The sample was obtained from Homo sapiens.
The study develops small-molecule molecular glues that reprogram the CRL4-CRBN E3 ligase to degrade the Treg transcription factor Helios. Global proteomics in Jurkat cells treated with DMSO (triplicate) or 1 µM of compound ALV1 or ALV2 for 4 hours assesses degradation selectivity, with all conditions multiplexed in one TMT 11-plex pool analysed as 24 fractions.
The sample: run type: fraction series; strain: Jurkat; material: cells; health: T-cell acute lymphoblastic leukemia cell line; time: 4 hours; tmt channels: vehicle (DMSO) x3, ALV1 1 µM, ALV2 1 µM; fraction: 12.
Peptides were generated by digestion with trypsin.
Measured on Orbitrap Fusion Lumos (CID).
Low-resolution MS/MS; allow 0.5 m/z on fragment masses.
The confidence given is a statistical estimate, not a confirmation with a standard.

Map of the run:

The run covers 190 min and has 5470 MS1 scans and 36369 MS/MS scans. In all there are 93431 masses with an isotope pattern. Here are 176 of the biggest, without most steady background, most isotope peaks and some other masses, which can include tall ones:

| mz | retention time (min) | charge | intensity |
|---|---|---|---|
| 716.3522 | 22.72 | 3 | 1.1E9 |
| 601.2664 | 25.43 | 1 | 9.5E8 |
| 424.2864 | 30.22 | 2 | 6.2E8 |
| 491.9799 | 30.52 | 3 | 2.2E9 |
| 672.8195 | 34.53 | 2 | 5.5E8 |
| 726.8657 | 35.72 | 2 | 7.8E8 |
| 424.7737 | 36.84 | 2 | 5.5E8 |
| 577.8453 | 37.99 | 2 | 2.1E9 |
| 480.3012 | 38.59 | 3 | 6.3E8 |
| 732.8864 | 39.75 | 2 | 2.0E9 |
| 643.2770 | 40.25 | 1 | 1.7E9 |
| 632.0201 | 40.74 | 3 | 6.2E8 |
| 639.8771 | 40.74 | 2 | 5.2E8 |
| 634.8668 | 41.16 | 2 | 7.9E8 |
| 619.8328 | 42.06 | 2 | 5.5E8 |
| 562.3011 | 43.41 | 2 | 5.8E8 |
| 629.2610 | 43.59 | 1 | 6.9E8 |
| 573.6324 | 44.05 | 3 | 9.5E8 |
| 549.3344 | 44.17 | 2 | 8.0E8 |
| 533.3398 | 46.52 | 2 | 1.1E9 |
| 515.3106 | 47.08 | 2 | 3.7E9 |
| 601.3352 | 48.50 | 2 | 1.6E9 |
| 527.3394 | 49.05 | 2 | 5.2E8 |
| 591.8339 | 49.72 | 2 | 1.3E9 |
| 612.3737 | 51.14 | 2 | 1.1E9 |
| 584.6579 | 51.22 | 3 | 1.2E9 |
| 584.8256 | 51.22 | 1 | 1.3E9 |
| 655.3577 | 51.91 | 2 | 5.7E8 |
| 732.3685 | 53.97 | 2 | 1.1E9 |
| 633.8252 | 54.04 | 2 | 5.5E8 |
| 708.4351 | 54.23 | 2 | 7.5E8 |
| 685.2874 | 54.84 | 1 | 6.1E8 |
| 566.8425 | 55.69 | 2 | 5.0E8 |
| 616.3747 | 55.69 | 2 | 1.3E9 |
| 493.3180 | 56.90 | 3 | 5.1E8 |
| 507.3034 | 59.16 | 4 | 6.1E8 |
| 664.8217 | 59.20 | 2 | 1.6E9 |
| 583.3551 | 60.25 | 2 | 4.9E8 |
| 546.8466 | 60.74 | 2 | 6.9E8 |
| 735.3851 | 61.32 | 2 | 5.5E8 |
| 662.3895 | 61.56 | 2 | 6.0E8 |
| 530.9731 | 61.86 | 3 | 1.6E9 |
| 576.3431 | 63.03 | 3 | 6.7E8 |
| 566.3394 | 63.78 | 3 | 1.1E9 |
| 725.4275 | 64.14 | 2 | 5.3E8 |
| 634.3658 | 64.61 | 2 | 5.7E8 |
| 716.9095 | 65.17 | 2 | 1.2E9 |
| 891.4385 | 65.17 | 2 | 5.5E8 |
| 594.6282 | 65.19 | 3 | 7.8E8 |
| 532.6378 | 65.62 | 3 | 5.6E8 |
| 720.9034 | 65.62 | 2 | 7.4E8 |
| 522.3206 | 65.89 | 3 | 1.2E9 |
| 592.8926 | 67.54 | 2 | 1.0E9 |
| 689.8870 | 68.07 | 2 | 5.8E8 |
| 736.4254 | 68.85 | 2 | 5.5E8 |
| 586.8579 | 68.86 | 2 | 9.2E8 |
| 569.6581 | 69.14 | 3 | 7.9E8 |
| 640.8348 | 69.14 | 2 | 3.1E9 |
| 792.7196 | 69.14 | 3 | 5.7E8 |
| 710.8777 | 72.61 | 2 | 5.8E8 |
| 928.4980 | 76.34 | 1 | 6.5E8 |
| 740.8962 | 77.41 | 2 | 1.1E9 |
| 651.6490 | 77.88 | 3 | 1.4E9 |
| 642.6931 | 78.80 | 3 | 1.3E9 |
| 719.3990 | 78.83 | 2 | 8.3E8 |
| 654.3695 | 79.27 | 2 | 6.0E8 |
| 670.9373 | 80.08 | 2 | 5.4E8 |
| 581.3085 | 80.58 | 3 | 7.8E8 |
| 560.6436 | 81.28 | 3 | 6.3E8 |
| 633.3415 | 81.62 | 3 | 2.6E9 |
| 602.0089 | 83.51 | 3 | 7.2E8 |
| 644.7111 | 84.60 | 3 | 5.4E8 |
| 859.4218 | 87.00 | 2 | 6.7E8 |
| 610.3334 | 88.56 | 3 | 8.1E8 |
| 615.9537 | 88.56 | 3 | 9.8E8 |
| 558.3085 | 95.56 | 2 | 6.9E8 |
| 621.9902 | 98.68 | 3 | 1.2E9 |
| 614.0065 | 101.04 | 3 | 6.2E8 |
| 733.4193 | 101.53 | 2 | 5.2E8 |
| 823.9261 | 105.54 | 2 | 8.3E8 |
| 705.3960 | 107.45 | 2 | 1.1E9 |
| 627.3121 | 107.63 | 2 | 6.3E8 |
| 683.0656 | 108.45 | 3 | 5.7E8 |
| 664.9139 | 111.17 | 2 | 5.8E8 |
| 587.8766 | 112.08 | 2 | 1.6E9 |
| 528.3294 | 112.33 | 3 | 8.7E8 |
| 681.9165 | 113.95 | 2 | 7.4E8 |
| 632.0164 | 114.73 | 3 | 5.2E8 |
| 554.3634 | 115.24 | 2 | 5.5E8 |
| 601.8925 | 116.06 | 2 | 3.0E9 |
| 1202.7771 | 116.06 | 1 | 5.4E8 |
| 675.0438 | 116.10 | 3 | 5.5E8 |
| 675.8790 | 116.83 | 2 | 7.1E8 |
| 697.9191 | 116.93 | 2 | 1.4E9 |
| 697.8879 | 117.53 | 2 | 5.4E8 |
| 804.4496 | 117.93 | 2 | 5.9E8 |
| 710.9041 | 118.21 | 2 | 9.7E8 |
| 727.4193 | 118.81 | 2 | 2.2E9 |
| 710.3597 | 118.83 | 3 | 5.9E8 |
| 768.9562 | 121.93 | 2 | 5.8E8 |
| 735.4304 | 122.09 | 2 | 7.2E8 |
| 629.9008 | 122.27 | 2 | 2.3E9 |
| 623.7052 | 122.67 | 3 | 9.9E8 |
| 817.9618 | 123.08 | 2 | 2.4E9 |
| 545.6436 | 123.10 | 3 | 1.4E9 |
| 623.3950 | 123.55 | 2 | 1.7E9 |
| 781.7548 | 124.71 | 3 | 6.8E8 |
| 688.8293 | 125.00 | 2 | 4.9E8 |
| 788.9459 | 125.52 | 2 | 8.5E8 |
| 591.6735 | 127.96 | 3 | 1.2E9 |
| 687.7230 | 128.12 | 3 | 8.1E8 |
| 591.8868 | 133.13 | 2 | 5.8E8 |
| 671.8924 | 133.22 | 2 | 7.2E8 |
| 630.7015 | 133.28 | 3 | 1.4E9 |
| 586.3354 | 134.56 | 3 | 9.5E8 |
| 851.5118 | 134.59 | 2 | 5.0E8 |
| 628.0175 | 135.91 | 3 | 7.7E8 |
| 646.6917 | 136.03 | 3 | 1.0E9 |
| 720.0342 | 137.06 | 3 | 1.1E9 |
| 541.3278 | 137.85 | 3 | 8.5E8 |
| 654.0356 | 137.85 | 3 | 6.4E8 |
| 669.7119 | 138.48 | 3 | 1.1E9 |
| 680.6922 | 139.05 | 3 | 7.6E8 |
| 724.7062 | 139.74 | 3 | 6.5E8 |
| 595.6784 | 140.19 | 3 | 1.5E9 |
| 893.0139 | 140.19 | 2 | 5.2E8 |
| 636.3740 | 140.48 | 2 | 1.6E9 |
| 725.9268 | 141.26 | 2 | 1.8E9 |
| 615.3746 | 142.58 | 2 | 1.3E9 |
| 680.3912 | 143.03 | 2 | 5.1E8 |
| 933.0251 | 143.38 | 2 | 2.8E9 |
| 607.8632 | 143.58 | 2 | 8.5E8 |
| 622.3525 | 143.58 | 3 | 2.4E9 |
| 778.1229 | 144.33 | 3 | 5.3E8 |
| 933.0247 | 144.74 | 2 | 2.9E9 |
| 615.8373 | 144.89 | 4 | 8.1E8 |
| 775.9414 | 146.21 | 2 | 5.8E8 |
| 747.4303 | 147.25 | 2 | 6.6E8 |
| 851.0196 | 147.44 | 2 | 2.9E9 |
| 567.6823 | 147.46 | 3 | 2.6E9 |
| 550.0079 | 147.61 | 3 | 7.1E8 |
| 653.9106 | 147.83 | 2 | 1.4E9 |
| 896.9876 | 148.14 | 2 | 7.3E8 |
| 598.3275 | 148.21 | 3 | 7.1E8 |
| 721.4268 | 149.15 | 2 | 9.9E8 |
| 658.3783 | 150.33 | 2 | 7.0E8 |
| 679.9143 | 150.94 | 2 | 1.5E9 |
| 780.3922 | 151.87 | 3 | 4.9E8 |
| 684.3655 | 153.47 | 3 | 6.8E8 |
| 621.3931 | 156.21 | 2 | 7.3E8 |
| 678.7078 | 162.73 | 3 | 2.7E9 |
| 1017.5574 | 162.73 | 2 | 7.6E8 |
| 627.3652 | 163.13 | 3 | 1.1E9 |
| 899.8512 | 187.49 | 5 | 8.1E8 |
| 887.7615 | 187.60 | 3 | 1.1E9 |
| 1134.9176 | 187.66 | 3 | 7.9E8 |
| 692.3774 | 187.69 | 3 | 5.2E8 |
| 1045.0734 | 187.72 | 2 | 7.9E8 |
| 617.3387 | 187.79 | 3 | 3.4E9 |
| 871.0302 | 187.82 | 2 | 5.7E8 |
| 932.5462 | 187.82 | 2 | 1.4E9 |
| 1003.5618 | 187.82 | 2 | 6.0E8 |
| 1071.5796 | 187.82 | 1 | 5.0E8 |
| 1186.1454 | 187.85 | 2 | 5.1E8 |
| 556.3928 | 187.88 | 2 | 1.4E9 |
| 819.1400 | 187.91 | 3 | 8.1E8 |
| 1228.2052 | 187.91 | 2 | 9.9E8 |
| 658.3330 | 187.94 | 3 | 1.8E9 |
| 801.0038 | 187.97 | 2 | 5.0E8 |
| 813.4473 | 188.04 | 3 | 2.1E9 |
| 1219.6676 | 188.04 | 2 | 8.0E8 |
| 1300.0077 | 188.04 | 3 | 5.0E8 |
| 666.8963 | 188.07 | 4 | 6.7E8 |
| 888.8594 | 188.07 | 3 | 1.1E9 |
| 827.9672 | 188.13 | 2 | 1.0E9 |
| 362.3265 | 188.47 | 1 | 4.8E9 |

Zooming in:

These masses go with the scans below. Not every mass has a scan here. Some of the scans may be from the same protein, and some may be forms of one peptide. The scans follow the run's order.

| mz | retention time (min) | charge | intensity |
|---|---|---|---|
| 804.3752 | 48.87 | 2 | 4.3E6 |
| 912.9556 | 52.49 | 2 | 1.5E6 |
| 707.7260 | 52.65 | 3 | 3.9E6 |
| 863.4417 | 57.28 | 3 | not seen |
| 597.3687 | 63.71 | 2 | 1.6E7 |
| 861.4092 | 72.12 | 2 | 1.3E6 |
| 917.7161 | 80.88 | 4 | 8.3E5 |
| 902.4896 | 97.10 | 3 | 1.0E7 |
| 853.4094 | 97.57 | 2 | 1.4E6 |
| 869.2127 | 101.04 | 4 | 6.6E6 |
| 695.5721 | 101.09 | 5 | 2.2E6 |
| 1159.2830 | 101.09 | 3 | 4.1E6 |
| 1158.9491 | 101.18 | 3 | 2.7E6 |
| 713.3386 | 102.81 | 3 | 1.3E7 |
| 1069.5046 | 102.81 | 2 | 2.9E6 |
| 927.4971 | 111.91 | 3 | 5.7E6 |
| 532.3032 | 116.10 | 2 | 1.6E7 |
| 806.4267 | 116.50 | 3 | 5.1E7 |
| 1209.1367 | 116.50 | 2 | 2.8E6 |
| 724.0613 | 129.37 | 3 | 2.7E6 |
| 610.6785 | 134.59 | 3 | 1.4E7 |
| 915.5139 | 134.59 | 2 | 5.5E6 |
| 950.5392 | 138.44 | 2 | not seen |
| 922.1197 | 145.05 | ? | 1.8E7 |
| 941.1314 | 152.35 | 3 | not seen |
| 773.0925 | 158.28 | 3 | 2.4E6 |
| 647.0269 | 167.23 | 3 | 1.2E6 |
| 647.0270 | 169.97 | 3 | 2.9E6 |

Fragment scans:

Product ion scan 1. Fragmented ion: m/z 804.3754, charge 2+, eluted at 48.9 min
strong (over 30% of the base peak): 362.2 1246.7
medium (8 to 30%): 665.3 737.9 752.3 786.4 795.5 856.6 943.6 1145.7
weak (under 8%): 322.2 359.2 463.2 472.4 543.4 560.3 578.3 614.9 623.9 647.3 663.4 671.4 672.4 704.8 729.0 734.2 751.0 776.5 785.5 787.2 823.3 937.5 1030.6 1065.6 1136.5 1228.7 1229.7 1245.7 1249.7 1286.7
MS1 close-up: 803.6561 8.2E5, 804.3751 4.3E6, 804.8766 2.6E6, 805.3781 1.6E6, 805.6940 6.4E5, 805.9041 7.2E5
Peptide call: [TMT6plex]-ELAQNASSDTPMD
Certainty: near certain
Source protein: E3 ubiquitin-protein ligase HUWE1 (HUWE1, Q7Z6Z7)
Marked peaks: y3 (362.2), y4 (463.2), b2 (472.4), b3 (543.4), y5-H2O (560.3), y5 (578.3), y6-H2O (647.3), y6 (665.3), b4 (671.4), y7 (752.3), b5 (785.5), prec-H2O++ (795.5), b6 (856.6), y9 (937.5), b7 (943.6), b8 (1030.6), y10 (1065.6), y11 (1136.5), b9 (1145.7), b10-H2O (1228.7), b10-NH3 (1229.7), b10 (1246.7)

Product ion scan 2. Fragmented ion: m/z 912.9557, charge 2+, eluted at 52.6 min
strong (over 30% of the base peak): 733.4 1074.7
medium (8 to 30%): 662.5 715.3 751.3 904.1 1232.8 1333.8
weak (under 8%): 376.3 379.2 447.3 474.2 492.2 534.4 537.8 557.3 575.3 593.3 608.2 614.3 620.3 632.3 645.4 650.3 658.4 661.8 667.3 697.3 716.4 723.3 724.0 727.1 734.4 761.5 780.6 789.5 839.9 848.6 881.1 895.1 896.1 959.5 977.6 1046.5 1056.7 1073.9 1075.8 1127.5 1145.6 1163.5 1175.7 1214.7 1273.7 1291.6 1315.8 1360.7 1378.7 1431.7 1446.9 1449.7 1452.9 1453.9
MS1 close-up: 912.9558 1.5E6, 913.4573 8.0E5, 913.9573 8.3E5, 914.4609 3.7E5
Peptide call: SC[Carbamidomethyl]MLTGTPESVQSAK[TMT6plex]
Certainty: near certain
Source protein: Far upstream element-binding protein 1 (FUBP1, Q96AE4)
Marked peaks: y1 (376.3), b3 (379.2), y2 (447.3), b4 (492.2), y3 (534.4), y8++ (537.8), b5-H2O (575.3), b5 (593.3), b6-H2O (632.3), b6 (650.3), y4 (662.5), y12-H2O++ (715.3), a7 (723.3), y12++ (724.0), b7-H2O (733.4), b7-H2O 13C (734.4), b7 (751.3), y5 (761.5), y13-H2O++ (780.6), y13++ (789.5), y6 (848.6), prec-H2O++ (904.1), b10-H2O (1046.5), y8 (1074.7), y8 13C (1075.8), b11-H2O (1145.6), b11 (1163.5), y9 (1175.7), y10-H2O (1214.7), y10 (1232.8), b12-H2O (1273.7), b12 (1291.6), y11-H2O (1315.8), y11 (1333.8), b13-H2O (1360.7), b13 (1378.7), b14-H2O (1431.7), y12 (1446.9), b14 (1449.7)

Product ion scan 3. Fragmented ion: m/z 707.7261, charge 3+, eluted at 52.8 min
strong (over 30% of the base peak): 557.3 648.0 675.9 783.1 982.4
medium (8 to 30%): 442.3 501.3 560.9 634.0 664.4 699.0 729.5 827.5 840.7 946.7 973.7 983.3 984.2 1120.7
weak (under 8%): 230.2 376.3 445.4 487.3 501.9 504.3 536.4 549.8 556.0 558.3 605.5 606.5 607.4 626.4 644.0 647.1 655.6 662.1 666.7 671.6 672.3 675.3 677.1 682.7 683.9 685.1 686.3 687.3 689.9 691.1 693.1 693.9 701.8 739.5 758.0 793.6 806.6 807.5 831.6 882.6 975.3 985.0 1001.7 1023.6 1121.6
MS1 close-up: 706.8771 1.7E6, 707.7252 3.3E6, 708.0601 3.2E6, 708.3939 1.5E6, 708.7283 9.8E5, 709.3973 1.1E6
Peptide call: [TMT6plex]-PDDSK[TMT6plex]PPVYGAC[Carbamidomethyl]K[TMT6plex]
Certainty: near certain
Source protein: Fumarylacetoacetase (FAH, P16930)
Marked peaks: y1 (376.3), b2 (442.3), b5++ (501.3), y2 (536.4), b6++ (549.8), b3 (557.3), b3 13C (558.3), y8++ or y11+++ (560.9), y3 (607.4), b8++ (648.0), y4 (664.4), b9++ (729.5), y9++ (739.5), b10++ (758.0), y10++ (783.1), b11++ (793.6), y5 (827.5), y11++ (840.7), a5 (973.7), b5 (1001.7), y7 (1023.6), y8 (1120.7), y8 13C (1121.6)

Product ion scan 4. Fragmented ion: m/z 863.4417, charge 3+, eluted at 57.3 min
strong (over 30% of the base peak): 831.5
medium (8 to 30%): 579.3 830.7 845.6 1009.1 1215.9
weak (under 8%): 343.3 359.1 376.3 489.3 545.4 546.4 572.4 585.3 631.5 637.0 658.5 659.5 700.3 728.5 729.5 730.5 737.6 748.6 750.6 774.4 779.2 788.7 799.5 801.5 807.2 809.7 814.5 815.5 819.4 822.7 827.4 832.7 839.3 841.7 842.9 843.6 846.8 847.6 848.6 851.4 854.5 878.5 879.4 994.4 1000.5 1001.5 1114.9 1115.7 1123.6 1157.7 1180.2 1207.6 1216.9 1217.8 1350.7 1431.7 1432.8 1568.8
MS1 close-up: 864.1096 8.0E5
Peptide call: [TMT6plex]-IGGDAGTSLNSNDYGYGGQK[TMT6plex]R
Certainty: near certain
Source protein: Far upstream element-binding protein 1 (FUBP1, Q96AE4)
Marked peaks: b4 (572.4), y8++ (579.3), y9++ (637.0), b6 (700.3), y19+++ (730.5), y5 (774.4), y17++ (1009.1), y20++ (1123.6), b20++ (1207.6), b13 (1431.7), b13 13C (1432.8)

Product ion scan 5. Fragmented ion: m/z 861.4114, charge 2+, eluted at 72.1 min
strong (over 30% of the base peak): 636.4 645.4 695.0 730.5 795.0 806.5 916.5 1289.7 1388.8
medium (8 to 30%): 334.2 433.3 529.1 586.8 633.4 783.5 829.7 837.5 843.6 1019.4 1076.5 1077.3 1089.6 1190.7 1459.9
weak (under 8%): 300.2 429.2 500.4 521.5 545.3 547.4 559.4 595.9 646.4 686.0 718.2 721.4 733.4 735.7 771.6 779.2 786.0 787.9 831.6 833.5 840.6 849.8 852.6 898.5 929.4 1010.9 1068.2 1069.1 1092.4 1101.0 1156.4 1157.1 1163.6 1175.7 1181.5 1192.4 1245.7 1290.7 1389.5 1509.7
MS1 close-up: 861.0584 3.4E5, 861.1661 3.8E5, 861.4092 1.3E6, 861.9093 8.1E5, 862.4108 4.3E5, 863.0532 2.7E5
Peptide call: [TMT6plex]-SLESC[Carbamidomethyl]PGETVVAED
Certainty: near certain
Source protein: Transcription termination factor 2 (TTF2, Q9UNY4)
Marked peaks: y3 (334.2), y4 (433.3), b3 (559.4), y6 (633.4), b4 (646.4), b5 (806.5), prec-H2O++ (852.6), y9-H2O (898.5), y9 (916.5), y10 (1076.5), b8 (1089.6), y11 (1163.6), b9 (1190.7), b10 (1289.7), b10 13C (1290.7), b11 (1388.8), b12 (1459.9)

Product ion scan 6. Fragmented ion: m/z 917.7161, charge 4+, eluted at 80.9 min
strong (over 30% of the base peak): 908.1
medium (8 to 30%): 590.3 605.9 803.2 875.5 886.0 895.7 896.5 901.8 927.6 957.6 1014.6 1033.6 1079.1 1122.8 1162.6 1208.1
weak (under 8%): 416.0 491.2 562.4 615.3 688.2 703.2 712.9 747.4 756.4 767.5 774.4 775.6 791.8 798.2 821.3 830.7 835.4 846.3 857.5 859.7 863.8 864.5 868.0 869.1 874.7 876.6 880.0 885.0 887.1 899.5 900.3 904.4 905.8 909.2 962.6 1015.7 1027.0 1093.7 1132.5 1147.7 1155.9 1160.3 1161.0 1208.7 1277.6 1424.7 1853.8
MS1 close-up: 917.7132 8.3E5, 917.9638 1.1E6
Peptide call: [TMT6plex]-TC[Carbamidomethyl]VPSTSAEDM[Oxidation]SENVPIAEDTTEQPK[TMT6plex]K[TMT6plex]
Certainty: near certain
Source protein: Rab proteins geranylgeranyltransferase component A 1 (CHM, P24386)
Marked peaks: y3++ (416.0), b2 (491.2), a3 (562.4), b3 (590.3), y9++ (767.5), b5 (774.4), y10++ (803.2), y3 (830.7), b6-H2O (857.5), y11++ (859.7), b6 (875.5), b6 13C (876.6), y12++ (908.1), b15++ (927.6), y13++ (957.6), b7 (962.6), y14++ (1014.6), b8 (1033.6), y15++ (1079.1), y16++ (1122.8), b19++ (1132.5), b9 (1162.6), b10 (1277.6), b11 (1424.7), b15 (1853.8)

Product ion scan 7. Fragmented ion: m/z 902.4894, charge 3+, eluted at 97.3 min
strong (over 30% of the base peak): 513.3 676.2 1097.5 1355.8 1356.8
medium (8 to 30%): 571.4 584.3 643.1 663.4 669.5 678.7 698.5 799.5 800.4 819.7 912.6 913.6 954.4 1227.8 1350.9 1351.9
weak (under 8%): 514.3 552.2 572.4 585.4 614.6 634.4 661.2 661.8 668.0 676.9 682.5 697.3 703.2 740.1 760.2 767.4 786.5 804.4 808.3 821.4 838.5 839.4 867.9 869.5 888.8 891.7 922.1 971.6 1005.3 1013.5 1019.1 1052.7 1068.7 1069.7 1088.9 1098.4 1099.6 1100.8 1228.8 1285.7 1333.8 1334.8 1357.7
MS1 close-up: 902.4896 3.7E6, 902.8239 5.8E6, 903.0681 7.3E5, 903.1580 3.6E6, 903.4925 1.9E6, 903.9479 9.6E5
Peptide call: [TMT6plex]-EVLSQGQQQGAPNAGVITNAPLQR
Certainty: near certain
Source protein: Coiled-coil domain-containing protein R3HCC1L (R3HCC1L, Q7Z5L2)
Marked peaks: y4 (513.3), y4 13C (514.3), b3 (571.4), b3 13C (572.4), y5 (584.3), y5 13C (585.4), b10++ (643.1), y13++ (676.2), b11++ (678.7), y6 (698.5), y15++ (740.1), b5 (786.5), y7 (799.5), y7 13C (800.4), b14++ (819.7), y8 (912.6), y8 13C (913.6), b17++ (954.4), b7 (971.6), y10 (1068.7), y10 13C (1069.7), b20++ (1097.5), b8 (1099.6), b8 13C (1100.8), b9 (1227.8), b9 13C (1228.8), y13 (1350.9), b11 (1355.8), b11 13C (1356.8)

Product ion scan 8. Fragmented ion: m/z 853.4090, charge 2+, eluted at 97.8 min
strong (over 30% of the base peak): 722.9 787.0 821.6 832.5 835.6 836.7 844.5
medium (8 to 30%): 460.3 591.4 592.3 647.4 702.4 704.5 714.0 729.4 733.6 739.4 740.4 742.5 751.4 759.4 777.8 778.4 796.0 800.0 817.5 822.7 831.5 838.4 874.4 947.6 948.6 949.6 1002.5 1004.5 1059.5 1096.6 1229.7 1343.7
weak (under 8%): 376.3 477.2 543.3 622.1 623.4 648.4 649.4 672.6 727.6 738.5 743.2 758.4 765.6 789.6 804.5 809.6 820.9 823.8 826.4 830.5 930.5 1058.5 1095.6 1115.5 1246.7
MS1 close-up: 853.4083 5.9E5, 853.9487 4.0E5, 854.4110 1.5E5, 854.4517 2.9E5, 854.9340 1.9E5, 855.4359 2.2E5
Peptide call: [TMT6plex]-MVMIQDGPQNTGAD
Certainty: near certain
Source protein: Far upstream element-binding protein 1 (FUBP1, Q96AE4)
Marked peaks: b2 (460.3), y5 (477.2), b3 (591.4), y7 (702.4), b4 (704.5), y8 (759.4), a5 (804.5), b5 (832.5), prec-H2O++ (844.5), y9 (874.4), b6-NH3 (930.5), b6 (947.6), y10 (1002.5), b7 (1004.5), y11 (1115.5), b9 (1229.7), y12 (1246.7), b10 (1343.7)

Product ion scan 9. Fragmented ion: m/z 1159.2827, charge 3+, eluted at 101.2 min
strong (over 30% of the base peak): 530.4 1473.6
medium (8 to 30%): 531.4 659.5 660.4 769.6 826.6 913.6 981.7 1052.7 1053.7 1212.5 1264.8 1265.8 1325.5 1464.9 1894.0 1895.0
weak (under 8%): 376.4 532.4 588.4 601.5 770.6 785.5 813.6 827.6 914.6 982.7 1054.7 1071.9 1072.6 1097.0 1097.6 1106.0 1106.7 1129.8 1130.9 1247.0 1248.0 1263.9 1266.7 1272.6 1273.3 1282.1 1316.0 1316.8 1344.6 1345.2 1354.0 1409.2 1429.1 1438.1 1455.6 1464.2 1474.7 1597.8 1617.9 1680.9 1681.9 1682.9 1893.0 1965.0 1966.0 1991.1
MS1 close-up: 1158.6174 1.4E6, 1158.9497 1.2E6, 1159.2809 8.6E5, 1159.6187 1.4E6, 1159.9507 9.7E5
Peptide call: [TMT6plex]-VTASAPGPAAPDPPGTGASGATVVSGSASGPAAPGK[TMT6plex] via the M+2 peak
Certainty: very likely
Source protein: Transcription initiation factor TFIID subunit 5 (TAF5, Q15542)
Marked peaks: y1 (376.4), y3 (530.4), y3 13C (531.4), b4 (588.4), y4 (601.5), b5 (659.5), b5 13C (660.4), y6 (769.6), y6 13C (770.6), b7 (813.6), y7 (826.6), y7 13C (827.6), y8 (913.6), y8 13C (914.6), b9 (981.7), b9 13C (982.7), b10 (1052.7), b12 (1264.8), b12 13C (1265.8), b29-H2O++ (1316.0)

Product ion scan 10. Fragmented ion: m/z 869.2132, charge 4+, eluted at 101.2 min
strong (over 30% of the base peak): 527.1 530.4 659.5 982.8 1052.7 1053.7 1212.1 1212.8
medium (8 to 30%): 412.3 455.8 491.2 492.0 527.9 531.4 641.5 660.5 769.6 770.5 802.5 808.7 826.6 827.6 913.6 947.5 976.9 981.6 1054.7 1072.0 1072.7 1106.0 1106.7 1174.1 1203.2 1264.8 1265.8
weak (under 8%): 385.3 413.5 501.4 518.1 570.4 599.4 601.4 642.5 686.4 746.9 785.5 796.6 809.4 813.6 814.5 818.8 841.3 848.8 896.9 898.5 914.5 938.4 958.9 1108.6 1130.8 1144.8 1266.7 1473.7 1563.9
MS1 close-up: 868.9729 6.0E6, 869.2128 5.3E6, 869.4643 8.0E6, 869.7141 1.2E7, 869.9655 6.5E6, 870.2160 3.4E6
Peptide call: [TMT6plex]-VTASAPGPAAPDPPGTGASGATVVSGSASGPAAPGK[TMT6plex]
Certainty: very likely
Source protein: Transcription initiation factor TFIID subunit 5 (TAF5, Q15542)
Marked peaks: y6++ (385.3), b2-H2O (412.3), b8++ (455.8), b3 (501.4), b10++ (527.1), y3 (530.4), y3 13C (531.4), b4-H2O (570.4), y4 (601.4), b5-H2O (641.5), b5-H2O 13C (642.5), b5 (659.5), b5 13C (660.5), y6 (769.6), y6 13C (770.5), a7 (785.5), b7 (813.6), y7 (826.6), y7 13C (827.6), y8 (913.6), y8 13C (914.5), b9 (981.6), b10 (1052.7), b10 13C (1053.7), y24++ (1106.0), y26++ (1212.1), b12 (1264.8), b12 13C (1265.8)

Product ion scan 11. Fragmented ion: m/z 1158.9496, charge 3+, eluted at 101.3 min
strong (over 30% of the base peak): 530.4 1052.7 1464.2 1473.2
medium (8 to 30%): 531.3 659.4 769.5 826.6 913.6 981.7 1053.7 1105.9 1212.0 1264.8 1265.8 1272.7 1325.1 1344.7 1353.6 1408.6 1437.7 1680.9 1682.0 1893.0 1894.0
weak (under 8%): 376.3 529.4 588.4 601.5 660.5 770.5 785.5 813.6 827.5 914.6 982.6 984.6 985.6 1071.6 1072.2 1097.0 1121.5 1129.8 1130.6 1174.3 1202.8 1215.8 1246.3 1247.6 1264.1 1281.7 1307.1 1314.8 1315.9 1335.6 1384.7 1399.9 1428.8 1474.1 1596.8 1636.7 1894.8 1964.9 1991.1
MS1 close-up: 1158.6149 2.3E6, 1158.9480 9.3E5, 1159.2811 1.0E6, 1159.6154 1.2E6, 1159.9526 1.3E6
Peptide call: [TMT6plex]-VTASAPGPAAPDPPGTGASGATVVSGSASGPAAPGK[TMT6plex] via the M+1 peak
Certainty: very likely
Source protein: Transcription initiation factor TFIID subunit 5 (TAF5, Q15542)
Marked peaks: y1 (376.3), y3 (530.4), y3 13C (531.3), b4 (588.4), y4 (601.5), b5 (659.4), b5 13C (660.5), y6 (769.5), y6 13C (770.5), b7 (813.6), y7 (826.6), y7 13C (827.5), y8 (913.6), y8 13C (914.6), b9 (981.7), b9 13C (982.6), y9 (984.6), b10 (1052.7), y24++ (1105.9), y26++ (1212.0), y12 (1215.8), b12 (1264.8), b12 13C (1265.8), y13 (1314.8), b29-H2O++ (1315.9), b29++ (1325.1), b30++ (1353.6), y31++ (1408.6), b32++ (1437.7), b33-H2O++ (1464.2), b33++ (1473.2)

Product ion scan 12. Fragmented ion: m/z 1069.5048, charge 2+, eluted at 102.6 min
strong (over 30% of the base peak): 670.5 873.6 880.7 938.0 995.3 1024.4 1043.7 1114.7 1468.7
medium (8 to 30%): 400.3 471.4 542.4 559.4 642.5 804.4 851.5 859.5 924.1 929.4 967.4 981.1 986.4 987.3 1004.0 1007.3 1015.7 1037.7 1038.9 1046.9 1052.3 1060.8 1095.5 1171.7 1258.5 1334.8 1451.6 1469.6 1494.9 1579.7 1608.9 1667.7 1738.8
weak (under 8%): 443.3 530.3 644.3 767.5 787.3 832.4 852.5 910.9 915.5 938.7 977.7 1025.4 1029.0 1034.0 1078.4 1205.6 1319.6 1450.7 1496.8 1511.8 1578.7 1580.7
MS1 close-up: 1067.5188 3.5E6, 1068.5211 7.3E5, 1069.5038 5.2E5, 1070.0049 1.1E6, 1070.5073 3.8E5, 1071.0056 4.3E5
Peptide call: [TMT6plex]-GIAAQPLYAGYC[Carbamidomethyl]NHENM
Certainty: near certain
Source protein: Beta-hexosaminidase subunit beta (HEXB, P07686)
Marked peaks: b2 (400.3), a3 (443.3), b3 (471.4), y4 (530.3), b4 (542.4), a5 (642.5), y5 (644.3), b5 (670.5), b6 (767.5), y6-NH3 (787.3), y6 (804.4), b14++ (873.6), b7 (880.7), b15++ (938.0), y7 (967.4), b16++ (995.3), a8 (1015.7), y8 (1024.4), y8 13C (1025.4), b8 (1043.7), prec-H2O++ (1060.8), y9-NH3 (1078.4), y9 (1095.5), b9 (1114.7), b10 (1171.7), y10 (1258.5), b11 (1334.8), y12-H2O (1450.7), y12-NH3 (1451.6), y12 (1468.7), y12 13C (1469.6), b12 (1494.9), y13-H2O (1578.7), y13-NH3 (1579.7), y13-NH3 13C (1580.7), b13 (1608.9), y14 (1667.7), y15 (1738.8)

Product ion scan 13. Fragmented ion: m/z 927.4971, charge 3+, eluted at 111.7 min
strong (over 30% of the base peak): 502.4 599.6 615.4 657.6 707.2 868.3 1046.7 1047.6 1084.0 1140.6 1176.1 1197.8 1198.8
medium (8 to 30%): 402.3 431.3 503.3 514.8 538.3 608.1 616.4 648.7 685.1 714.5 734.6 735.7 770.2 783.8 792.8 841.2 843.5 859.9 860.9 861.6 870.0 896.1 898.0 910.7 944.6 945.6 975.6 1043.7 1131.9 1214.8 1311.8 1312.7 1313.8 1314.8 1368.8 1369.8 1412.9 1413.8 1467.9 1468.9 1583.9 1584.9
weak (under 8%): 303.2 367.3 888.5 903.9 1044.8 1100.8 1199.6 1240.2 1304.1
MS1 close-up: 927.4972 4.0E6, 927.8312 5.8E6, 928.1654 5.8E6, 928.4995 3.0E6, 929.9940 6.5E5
Peptide call: [TMT6plex]-TAPSTNSSAPAVVGNPGVTEVLAQQR
Certainty: near certain
Source protein: a variant or close relative of E3 ubiquitin-protein ligase HUWE1 (HUWE1, Q7Z6Z7)
Marked peaks: y2 (303.2), b2 (402.3), y3 (431.3), y4 (502.4), y4 13C (503.3), y11++ (599.6), b11++ (608.1), y5 (615.4), y5 13C (616.4), b12++ (657.6), y13++ (685.1), b13++ (707.2), y6 (714.5), y14++ (734.6), b14++ (735.7), b15++ (792.8), b16++ (841.2), y7 (843.5), y17++ (868.3), b7 (888.5), y18++ (903.9), y8 (944.6), y8 13C (945.6), b8 (975.6), y9 (1043.7), y9 13C (1044.8), b9 (1046.7), b21++ (1084.0), y10 (1100.8), b22++ (1140.6), b23++ (1176.1), y11 (1197.8), y11 13C (1198.8), b11 (1214.8), b25++ (1304.1), y12 (1311.8), b12 (1313.8), b12 13C (1314.8), y13 (1368.8), b13 (1412.9), b13 13C (1413.8), y14 (1467.9), b15 (1583.9), b15 13C (1584.9)

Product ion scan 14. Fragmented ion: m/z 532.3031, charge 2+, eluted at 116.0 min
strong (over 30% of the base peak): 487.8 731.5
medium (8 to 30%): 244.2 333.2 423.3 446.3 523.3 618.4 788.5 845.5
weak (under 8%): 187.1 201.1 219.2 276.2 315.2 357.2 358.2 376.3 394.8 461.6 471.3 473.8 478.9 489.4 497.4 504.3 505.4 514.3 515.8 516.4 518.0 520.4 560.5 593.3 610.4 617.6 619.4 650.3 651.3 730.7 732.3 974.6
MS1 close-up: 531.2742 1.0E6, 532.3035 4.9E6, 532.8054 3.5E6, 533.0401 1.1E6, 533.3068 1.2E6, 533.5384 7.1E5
Peptide call: [TMT6plex]-QLFIGGEA
Certainty: near certain
Source protein: Beta-hexosaminidase subunit beta (HEXB, P07686)
Marked peaks: y2-H2O (201.1), y2 (219.2), y3 (276.2), y4-H2O (315.2), y4 (333.2), y5 (446.3), b2 (471.3), prec-H2O++ (523.3), y6 (593.3), b3 (618.4), b3 13C (619.4), b4 (731.5), b5 (788.5), b6 (845.5), b7 (974.6)

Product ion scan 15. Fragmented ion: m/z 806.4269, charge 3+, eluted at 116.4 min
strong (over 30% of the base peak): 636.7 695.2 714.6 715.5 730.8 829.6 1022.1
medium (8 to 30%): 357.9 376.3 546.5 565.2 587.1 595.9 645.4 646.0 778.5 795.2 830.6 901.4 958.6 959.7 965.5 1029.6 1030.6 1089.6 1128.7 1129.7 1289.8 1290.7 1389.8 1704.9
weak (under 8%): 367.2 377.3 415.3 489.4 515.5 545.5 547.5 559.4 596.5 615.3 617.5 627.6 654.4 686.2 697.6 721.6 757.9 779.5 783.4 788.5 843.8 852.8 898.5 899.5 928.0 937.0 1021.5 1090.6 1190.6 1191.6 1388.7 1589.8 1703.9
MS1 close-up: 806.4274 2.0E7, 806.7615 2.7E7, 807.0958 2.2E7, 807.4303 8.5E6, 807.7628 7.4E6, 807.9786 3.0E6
Relative to scan 5, this peptide measures about 695.45 Da heavier. Shared peaks include scan 5's b3, b8, b9, b10 and b11. Shifted by that mass: scan 5's y3 to 1029.6 (y8 here), y4 to 1128.7 (y9 here).
Peptide call: [TMT6plex]-SLESC[Carbamidomethyl]PGETVVAEDPAGLK[TMT6plex]
Certainty: near certain
Source protein: Transcription termination factor 2 (TTF2, Q9UNY4)
Marked peaks: y5++ (357.9), y1 (376.3), y1 13C (377.3), y6++ (415.3), y2 (489.4), y8++ (515.5), y3 (546.5), y3 13C (547.5), b3 (559.4), y9++ (565.2), b9-H2O++ (587.1), b9++ (595.9), y4 (617.5), b10-H2O++ (636.7), b10++ (645.4), b11++ (695.2), y5-NH3 (697.6), y5 (714.6), y5 13C (715.5), b12++ (730.8), y13++ (757.9), a5 (778.5), b5-H2O (788.5), b13++ (795.2), y6 (829.6), y6 13C (830.6), b15++ (901.4), y7 (958.6), y7 13C (959.7), b18++ (1021.5), y8 (1029.6), b8 (1089.6), b8 13C (1090.6), y9 (1128.7), b9 (1190.6), b9 13C (1191.6), b10 (1289.8), b11 (1388.7), b14 (1703.9)

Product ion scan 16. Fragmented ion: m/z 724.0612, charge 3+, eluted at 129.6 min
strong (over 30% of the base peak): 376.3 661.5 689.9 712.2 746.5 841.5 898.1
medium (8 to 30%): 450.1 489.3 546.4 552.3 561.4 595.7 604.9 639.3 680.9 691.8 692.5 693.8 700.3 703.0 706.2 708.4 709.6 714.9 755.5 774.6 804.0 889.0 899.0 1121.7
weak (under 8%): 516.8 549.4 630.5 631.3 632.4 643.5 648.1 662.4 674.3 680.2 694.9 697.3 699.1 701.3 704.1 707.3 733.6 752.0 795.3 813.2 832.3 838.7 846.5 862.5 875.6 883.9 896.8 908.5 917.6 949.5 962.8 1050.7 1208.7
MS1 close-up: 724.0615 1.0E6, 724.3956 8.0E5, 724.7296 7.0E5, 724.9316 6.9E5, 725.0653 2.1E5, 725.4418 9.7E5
Peptide call: [TMT6plex]-SIAMTSETASSTIDGLK[TMT6plex]
Certainty: near certain
Source protein: Rab proteins geranylgeranyltransferase component A 1 (CHM, P24386)
Marked peaks: y1 (376.3), y2 (489.3), y3 (546.4), b10++ (604.9), b4 (632.4), b11-H2O++ (639.3), y4-H2O (643.5), y4 (661.5), y4 13C (662.4), b12-H2O++ (689.9), b13-H2O++ (746.5), b13++ (755.5), y5 (774.6), b14-H2O++ (804.0), b15++ (841.5), y6 (875.6), b16-H2O++ (889.0), b16++ (898.1), b7 (949.5), y7 (962.8), b8 (1050.7), b9 (1121.7), b10 (1208.7)

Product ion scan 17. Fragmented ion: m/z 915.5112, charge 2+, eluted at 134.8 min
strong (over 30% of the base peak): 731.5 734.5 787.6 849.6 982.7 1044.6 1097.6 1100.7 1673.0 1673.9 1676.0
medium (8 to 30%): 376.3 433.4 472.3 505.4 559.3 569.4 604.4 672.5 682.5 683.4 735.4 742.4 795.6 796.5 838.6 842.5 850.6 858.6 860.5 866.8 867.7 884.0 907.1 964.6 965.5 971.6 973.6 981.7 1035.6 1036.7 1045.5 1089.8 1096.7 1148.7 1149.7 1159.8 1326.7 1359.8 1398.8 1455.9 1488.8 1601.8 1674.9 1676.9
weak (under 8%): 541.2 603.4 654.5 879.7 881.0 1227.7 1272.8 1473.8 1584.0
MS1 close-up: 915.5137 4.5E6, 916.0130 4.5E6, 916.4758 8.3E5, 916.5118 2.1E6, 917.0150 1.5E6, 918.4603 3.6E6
Peptide call: [TMT6plex]-PQGGILADDMGLGK[TMT6plex]
Certainty: near certain
Source protein: Transcription termination factor 2 (TTF2, Q9UNY4)
Marked peaks: y1 (376.3), y2 (433.4), b4 (569.4), y4 (603.4), a5 (654.5), b5 (682.5), y5 (734.5), y5 13C (735.4), b6 (795.6), y6 (849.6), y7 (964.6), b8 (981.7), y8 (1035.6), y8 13C (1036.7), b9 (1096.7), y9 (1148.7), b10 (1227.7)

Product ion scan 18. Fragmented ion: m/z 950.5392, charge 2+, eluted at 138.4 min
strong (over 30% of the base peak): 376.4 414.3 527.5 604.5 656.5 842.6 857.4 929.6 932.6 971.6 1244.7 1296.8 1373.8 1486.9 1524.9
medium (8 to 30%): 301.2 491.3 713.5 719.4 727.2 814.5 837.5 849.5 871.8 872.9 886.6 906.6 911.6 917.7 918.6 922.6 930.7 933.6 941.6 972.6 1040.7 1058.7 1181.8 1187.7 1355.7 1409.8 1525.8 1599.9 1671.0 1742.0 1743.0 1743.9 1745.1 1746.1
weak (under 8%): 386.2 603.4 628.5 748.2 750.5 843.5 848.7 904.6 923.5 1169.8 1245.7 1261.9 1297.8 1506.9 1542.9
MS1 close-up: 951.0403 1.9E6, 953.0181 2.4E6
Peptide call: [TMT6plex]-AILEGEEPIDIDK[TMT6plex]
Certainty: near certain
Source protein: NudC domain-containing protein 3 (NUDCD3, Q8IVD9)
Marked peaks: b1 (301.2), y1 (376.4), a2 (386.2), b2 (414.3), y2 (491.3), b3 (527.5), y3 (604.5), a4 (628.5), b4 (656.5), b5 (713.5), y4 (719.4), y5-H2O or a6 (814.5), b6 (842.6), b6 13C (843.5), y6-H2O (911.6), y6 (929.6), y6 13C (930.7), prec-H2O++ (941.6), b7 (971.6), b7 13C (972.6), y7-H2O or a8 (1040.7), y7 (1058.7), y8-H2O (1169.8), b9 (1181.8), y8 (1187.7), y9 (1244.7), y9 13C (1245.7), b10 (1296.8), b10 13C (1297.8), y10-H2O (1355.7), y10 (1373.8), b11 (1409.8), y11 (1486.9), b12-H2O (1506.9), b12 (1524.9), b12 13C (1525.8), y12 (1599.9)

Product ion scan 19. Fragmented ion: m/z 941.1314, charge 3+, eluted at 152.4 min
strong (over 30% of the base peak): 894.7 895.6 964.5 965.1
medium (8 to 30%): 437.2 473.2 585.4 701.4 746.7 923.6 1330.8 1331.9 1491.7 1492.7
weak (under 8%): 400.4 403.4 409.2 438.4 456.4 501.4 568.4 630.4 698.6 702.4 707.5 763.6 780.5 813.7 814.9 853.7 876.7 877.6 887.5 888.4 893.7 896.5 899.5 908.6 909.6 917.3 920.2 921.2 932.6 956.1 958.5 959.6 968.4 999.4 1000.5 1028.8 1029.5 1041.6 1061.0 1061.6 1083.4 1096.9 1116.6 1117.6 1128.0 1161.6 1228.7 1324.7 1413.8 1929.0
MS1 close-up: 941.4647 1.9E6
Peptide call: [TMT6plex]-AVPAPTGAPPGGQPDYSAAWAEYYR
Certainty: near certain
Source protein: Far upstream element-binding protein 1 (FUBP1, Q96AE4)
Marked peaks: b2 (400.4), y3 (501.4), b4 (568.4), y4 (630.4), y5 (701.4), y5 13C (702.4), y12++ (746.7), b16++ (853.7), b8-H2O (876.7), b8-H2O 13C (877.6), y6 (887.5), y6 13C (888.4), b8 (894.7), b8 13C (895.6), b18-H2O++ (923.6), b18++ (932.6), y7 (958.5), y7 13C (959.6), y17++ (964.5), y19++ (1028.8), y8 (1029.5), b20++ (1061.0), y9 (1116.6), y9 13C (1117.6), b13 (1330.8), b13 13C (1331.9), y12 (1491.7)

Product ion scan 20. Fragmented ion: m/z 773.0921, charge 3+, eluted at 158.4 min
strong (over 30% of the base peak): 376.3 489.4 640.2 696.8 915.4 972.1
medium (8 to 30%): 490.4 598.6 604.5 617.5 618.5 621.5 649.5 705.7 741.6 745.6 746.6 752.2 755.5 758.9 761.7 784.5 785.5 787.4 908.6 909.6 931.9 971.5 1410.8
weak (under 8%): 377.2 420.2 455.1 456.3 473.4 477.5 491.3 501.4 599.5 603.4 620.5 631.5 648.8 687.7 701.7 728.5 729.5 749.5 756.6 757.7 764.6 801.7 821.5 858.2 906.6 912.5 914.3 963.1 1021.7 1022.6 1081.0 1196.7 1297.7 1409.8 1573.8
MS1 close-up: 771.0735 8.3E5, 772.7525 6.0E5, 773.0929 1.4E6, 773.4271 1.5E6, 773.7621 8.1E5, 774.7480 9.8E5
Peptide call: [TMT6plex]-AAEPWPENATLYQQLK[TMT6plex]
Certainty: near certain
Source protein: Metaxin-2 (MTX2, O75431)
Marked peaks: y1 (376.3), y1 13C (377.2), y5++ (455.1), a3 (473.4), y2 (489.4), y2 13C (490.4), b3 (501.4), b9++ (598.6), y3 (617.5), y3 13C (618.5), b10-H2O++ (640.2), b11-H2O++ (696.8), b11++ (705.7), y4-NH3 (728.5), y4 (745.6), y4 13C (746.6), b5 (784.5), b5 13C (785.5), y5 (908.6), y5 13C (909.6), b14++ (915.4), b15++ (971.5), y6 (1021.7), y6 13C (1022.6), b11 (1409.8)

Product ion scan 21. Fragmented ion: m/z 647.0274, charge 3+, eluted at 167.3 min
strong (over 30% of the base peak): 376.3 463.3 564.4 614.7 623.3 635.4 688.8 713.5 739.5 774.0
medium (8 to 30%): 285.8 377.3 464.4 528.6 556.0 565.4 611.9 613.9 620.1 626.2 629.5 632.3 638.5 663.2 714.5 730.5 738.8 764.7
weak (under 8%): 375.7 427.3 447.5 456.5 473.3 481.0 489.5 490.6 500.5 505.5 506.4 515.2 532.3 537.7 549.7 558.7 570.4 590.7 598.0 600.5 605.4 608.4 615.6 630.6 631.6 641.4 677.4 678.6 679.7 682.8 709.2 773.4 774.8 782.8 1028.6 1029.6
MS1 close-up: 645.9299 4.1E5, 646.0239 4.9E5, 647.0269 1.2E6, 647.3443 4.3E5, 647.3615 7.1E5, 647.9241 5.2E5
Peptide call: [TMT6plex]-ELQLPSMSM[Oxidation]LTSK[TMT6plex]
Certainty: very likely
Runners-up: [TMT6plex]-ELQLPSM[Oxidation]SMLTSK[TMT6plex] (long shot)
The site of the modification is ambiguous.
Source protein: E3 ubiquitin-protein ligase HUWE1 (HUWE1, Q7Z6Z7)
Marked peaks under the best match: y1 (376.3), y1 13C (377.3), y6++ (456.5), y2 (463.3), y2 13C (464.4), y3 (564.4), b3 (600.5), y9++ (613.9), b9++ (632.3), y4 (677.4), b10++ (688.8), b4 (713.5), b4 13C (714.5), b11++ (738.8), b7 (1028.6)

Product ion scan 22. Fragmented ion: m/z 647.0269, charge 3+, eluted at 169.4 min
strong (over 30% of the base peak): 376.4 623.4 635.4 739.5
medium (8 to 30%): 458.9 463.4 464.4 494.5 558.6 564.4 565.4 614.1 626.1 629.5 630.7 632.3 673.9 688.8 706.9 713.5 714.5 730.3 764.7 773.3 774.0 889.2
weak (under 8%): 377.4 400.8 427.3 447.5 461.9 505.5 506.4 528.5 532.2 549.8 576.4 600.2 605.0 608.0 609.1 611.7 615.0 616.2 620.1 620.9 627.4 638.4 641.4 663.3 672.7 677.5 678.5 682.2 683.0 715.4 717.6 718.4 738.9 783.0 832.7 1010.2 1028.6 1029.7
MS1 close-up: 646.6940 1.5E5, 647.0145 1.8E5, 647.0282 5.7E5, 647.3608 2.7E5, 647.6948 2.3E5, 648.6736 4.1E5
Same precursor as scan 21, but 2 min later. The peaks in common include scan 21's b7, b9++, b10++, y1, y2, y3, y4 and y9++.
Peptide call: [TMT6plex]-ELQLPSMSM[Oxidation]LTSK[TMT6plex]
Certainty: very likely
Runners-up: [TMT6plex]-ELQLPSM[Oxidation]SMLTSK[TMT6plex] (long shot)
The site of the modification is ambiguous.
Source protein: E3 ubiquitin-protein ligase HUWE1 (HUWE1, Q7Z6Z7)
Marked peaks under the best match: y1 (376.4), y1 13C (377.4), y2 (463.4), y2 13C (464.4), b8++ (558.6), y3 (564.4), y9++ (614.1), b9++ (632.3), y4 (677.5), y4 13C (678.5), b10++ (688.8), b4 (713.5), b7 (1028.6)

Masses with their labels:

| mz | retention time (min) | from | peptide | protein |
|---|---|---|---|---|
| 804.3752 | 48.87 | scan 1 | [TMT6plex]-ELAQNASSDTPMD | HUWE1 |
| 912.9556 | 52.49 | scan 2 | SC[Carbamidomethyl]MLTGTPESVQSAK[TMT6plex] | FUBP1 |
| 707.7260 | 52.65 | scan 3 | [TMT6plex]-PDDSK[TMT6plex]PPVYGAC[Carbamidomethyl]K[TMT6plex] | FAH |
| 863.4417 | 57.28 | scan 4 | [TMT6plex]-IGGDAGTSLNSNDYGYGGQK[TMT6plex]R | FUBP1 |
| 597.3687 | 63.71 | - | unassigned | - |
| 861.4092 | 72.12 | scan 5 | [TMT6plex]-SLESC[Carbamidomethyl]PGETVVAED | TTF2 |
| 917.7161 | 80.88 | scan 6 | [TMT6plex]-TC[Carbamidomethyl]VPSTSAEDM[Oxidation]SENVPIAEDTTEQPK[TMT6plex]K[TMT6plex] | CHM |
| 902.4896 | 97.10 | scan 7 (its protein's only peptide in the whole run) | [TMT6plex]-EVLSQGQQQGAPNAGVITNAPLQR | R3HCC1L (rests on one peptide) |
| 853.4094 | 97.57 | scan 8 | [TMT6plex]-MVMIQDGPQNTGAD | FUBP1 |
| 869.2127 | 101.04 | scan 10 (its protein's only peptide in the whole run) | [TMT6plex]-VTASAPGPAAPDPPGTGASGATVVSGSASGPAAPGK[TMT6plex] | TAF5 (rests on one peptide) |
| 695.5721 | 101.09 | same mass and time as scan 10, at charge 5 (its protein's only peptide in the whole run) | [TMT6plex]-VTASAPGPAAPDPPGTGASGATVVSGSASGPAAPGK[TMT6plex] | TAF5 (rests on one peptide) |
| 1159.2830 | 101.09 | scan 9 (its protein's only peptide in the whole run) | [TMT6plex]-VTASAPGPAAPDPPGTGASGATVVSGSASGPAAPGK[TMT6plex] via the M+2 peak | TAF5 (rests on one peptide) |
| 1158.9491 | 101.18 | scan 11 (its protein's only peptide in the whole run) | [TMT6plex]-VTASAPGPAAPDPPGTGASGATVVSGSASGPAAPGK[TMT6plex] via the M+1 peak | TAF5 (rests on one peptide) |
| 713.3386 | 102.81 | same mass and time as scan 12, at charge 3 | [TMT6plex]-GIAAQPLYAGYC[Carbamidomethyl]NHENM | HEXB |
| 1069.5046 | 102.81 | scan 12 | [TMT6plex]-GIAAQPLYAGYC[Carbamidomethyl]NHENM | HEXB |
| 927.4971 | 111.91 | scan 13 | [TMT6plex]-TAPSTNSSAPAVVGNPGVTEVLAQQR | a variant or close relative of HUWE1 |
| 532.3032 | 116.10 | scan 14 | [TMT6plex]-QLFIGGEA | HEXB |
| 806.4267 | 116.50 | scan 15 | [TMT6plex]-SLESC[Carbamidomethyl]PGETVVAEDPAGLK[TMT6plex] | TTF2 |
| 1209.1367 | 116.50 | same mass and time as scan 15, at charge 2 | [TMT6plex]-SLESC[Carbamidomethyl]PGETVVAEDPAGLK[TMT6plex] | TTF2 |
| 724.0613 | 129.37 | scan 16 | [TMT6plex]-SIAMTSETASSTIDGLK[TMT6plex] | CHM |
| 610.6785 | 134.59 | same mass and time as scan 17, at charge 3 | [TMT6plex]-PQGGILADDMGLGK[TMT6plex] | TTF2 |
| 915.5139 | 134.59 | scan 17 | [TMT6plex]-PQGGILADDMGLGK[TMT6plex] | TTF2 |
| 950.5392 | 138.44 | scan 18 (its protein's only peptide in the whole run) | [TMT6plex]-AILEGEEPIDIDK[TMT6plex] | NUDCD3 (rests on one peptide) |
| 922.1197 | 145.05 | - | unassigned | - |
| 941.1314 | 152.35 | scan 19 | [TMT6plex]-AVPAPTGAPPGGQPDYSAAWAEYYR | FUBP1 |
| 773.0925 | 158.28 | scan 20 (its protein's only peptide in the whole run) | [TMT6plex]-AAEPWPENATLYQQLK[TMT6plex] | MTX2 (rests on one peptide) |
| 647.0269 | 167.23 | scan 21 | [TMT6plex]-ELQLPSMSM[Oxidation]LTSK[TMT6plex] (site uncertain) | HUWE1 |
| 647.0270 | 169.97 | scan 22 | [TMT6plex]-ELQLPSMSM[Oxidation]LTSK[TMT6plex] (site uncertain) | HUWE1 |

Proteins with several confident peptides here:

- Scans 1, 13, 21 and 22: 3 peptides of E3 ubiquitin-protein ligase HUWE1 (HUWE1, Q7Z6Z7) or of its close relatives.
- Scans 2, 4, 8 and 19: 4 peptides of Far upstream element-binding protein 1 (FUBP1, Q96AE4). These scans cover residues 45-65, 147-161, 219-232 and 596-620 of its 644 residues.
- Scans 5, 15 and 17: 3 peptides of Transcription termination factor 2 (TTF2, Q9UNY4). These scans cover residues 549-567 and 589-602 of its 1162 residues.
- Scans 6 and 16: 2 peptides of Rab proteins geranylgeranyltransferase component A 1 (CHM, P24386). These scans cover residues 186-212 and 340-356 of its 653 residues.
- Scans 12 and 14: 2 peptides of Beta-hexosaminidase subunit beta (HEXB, P07686). These scans cover residues 479-486 and 540-556 of its 556 residues.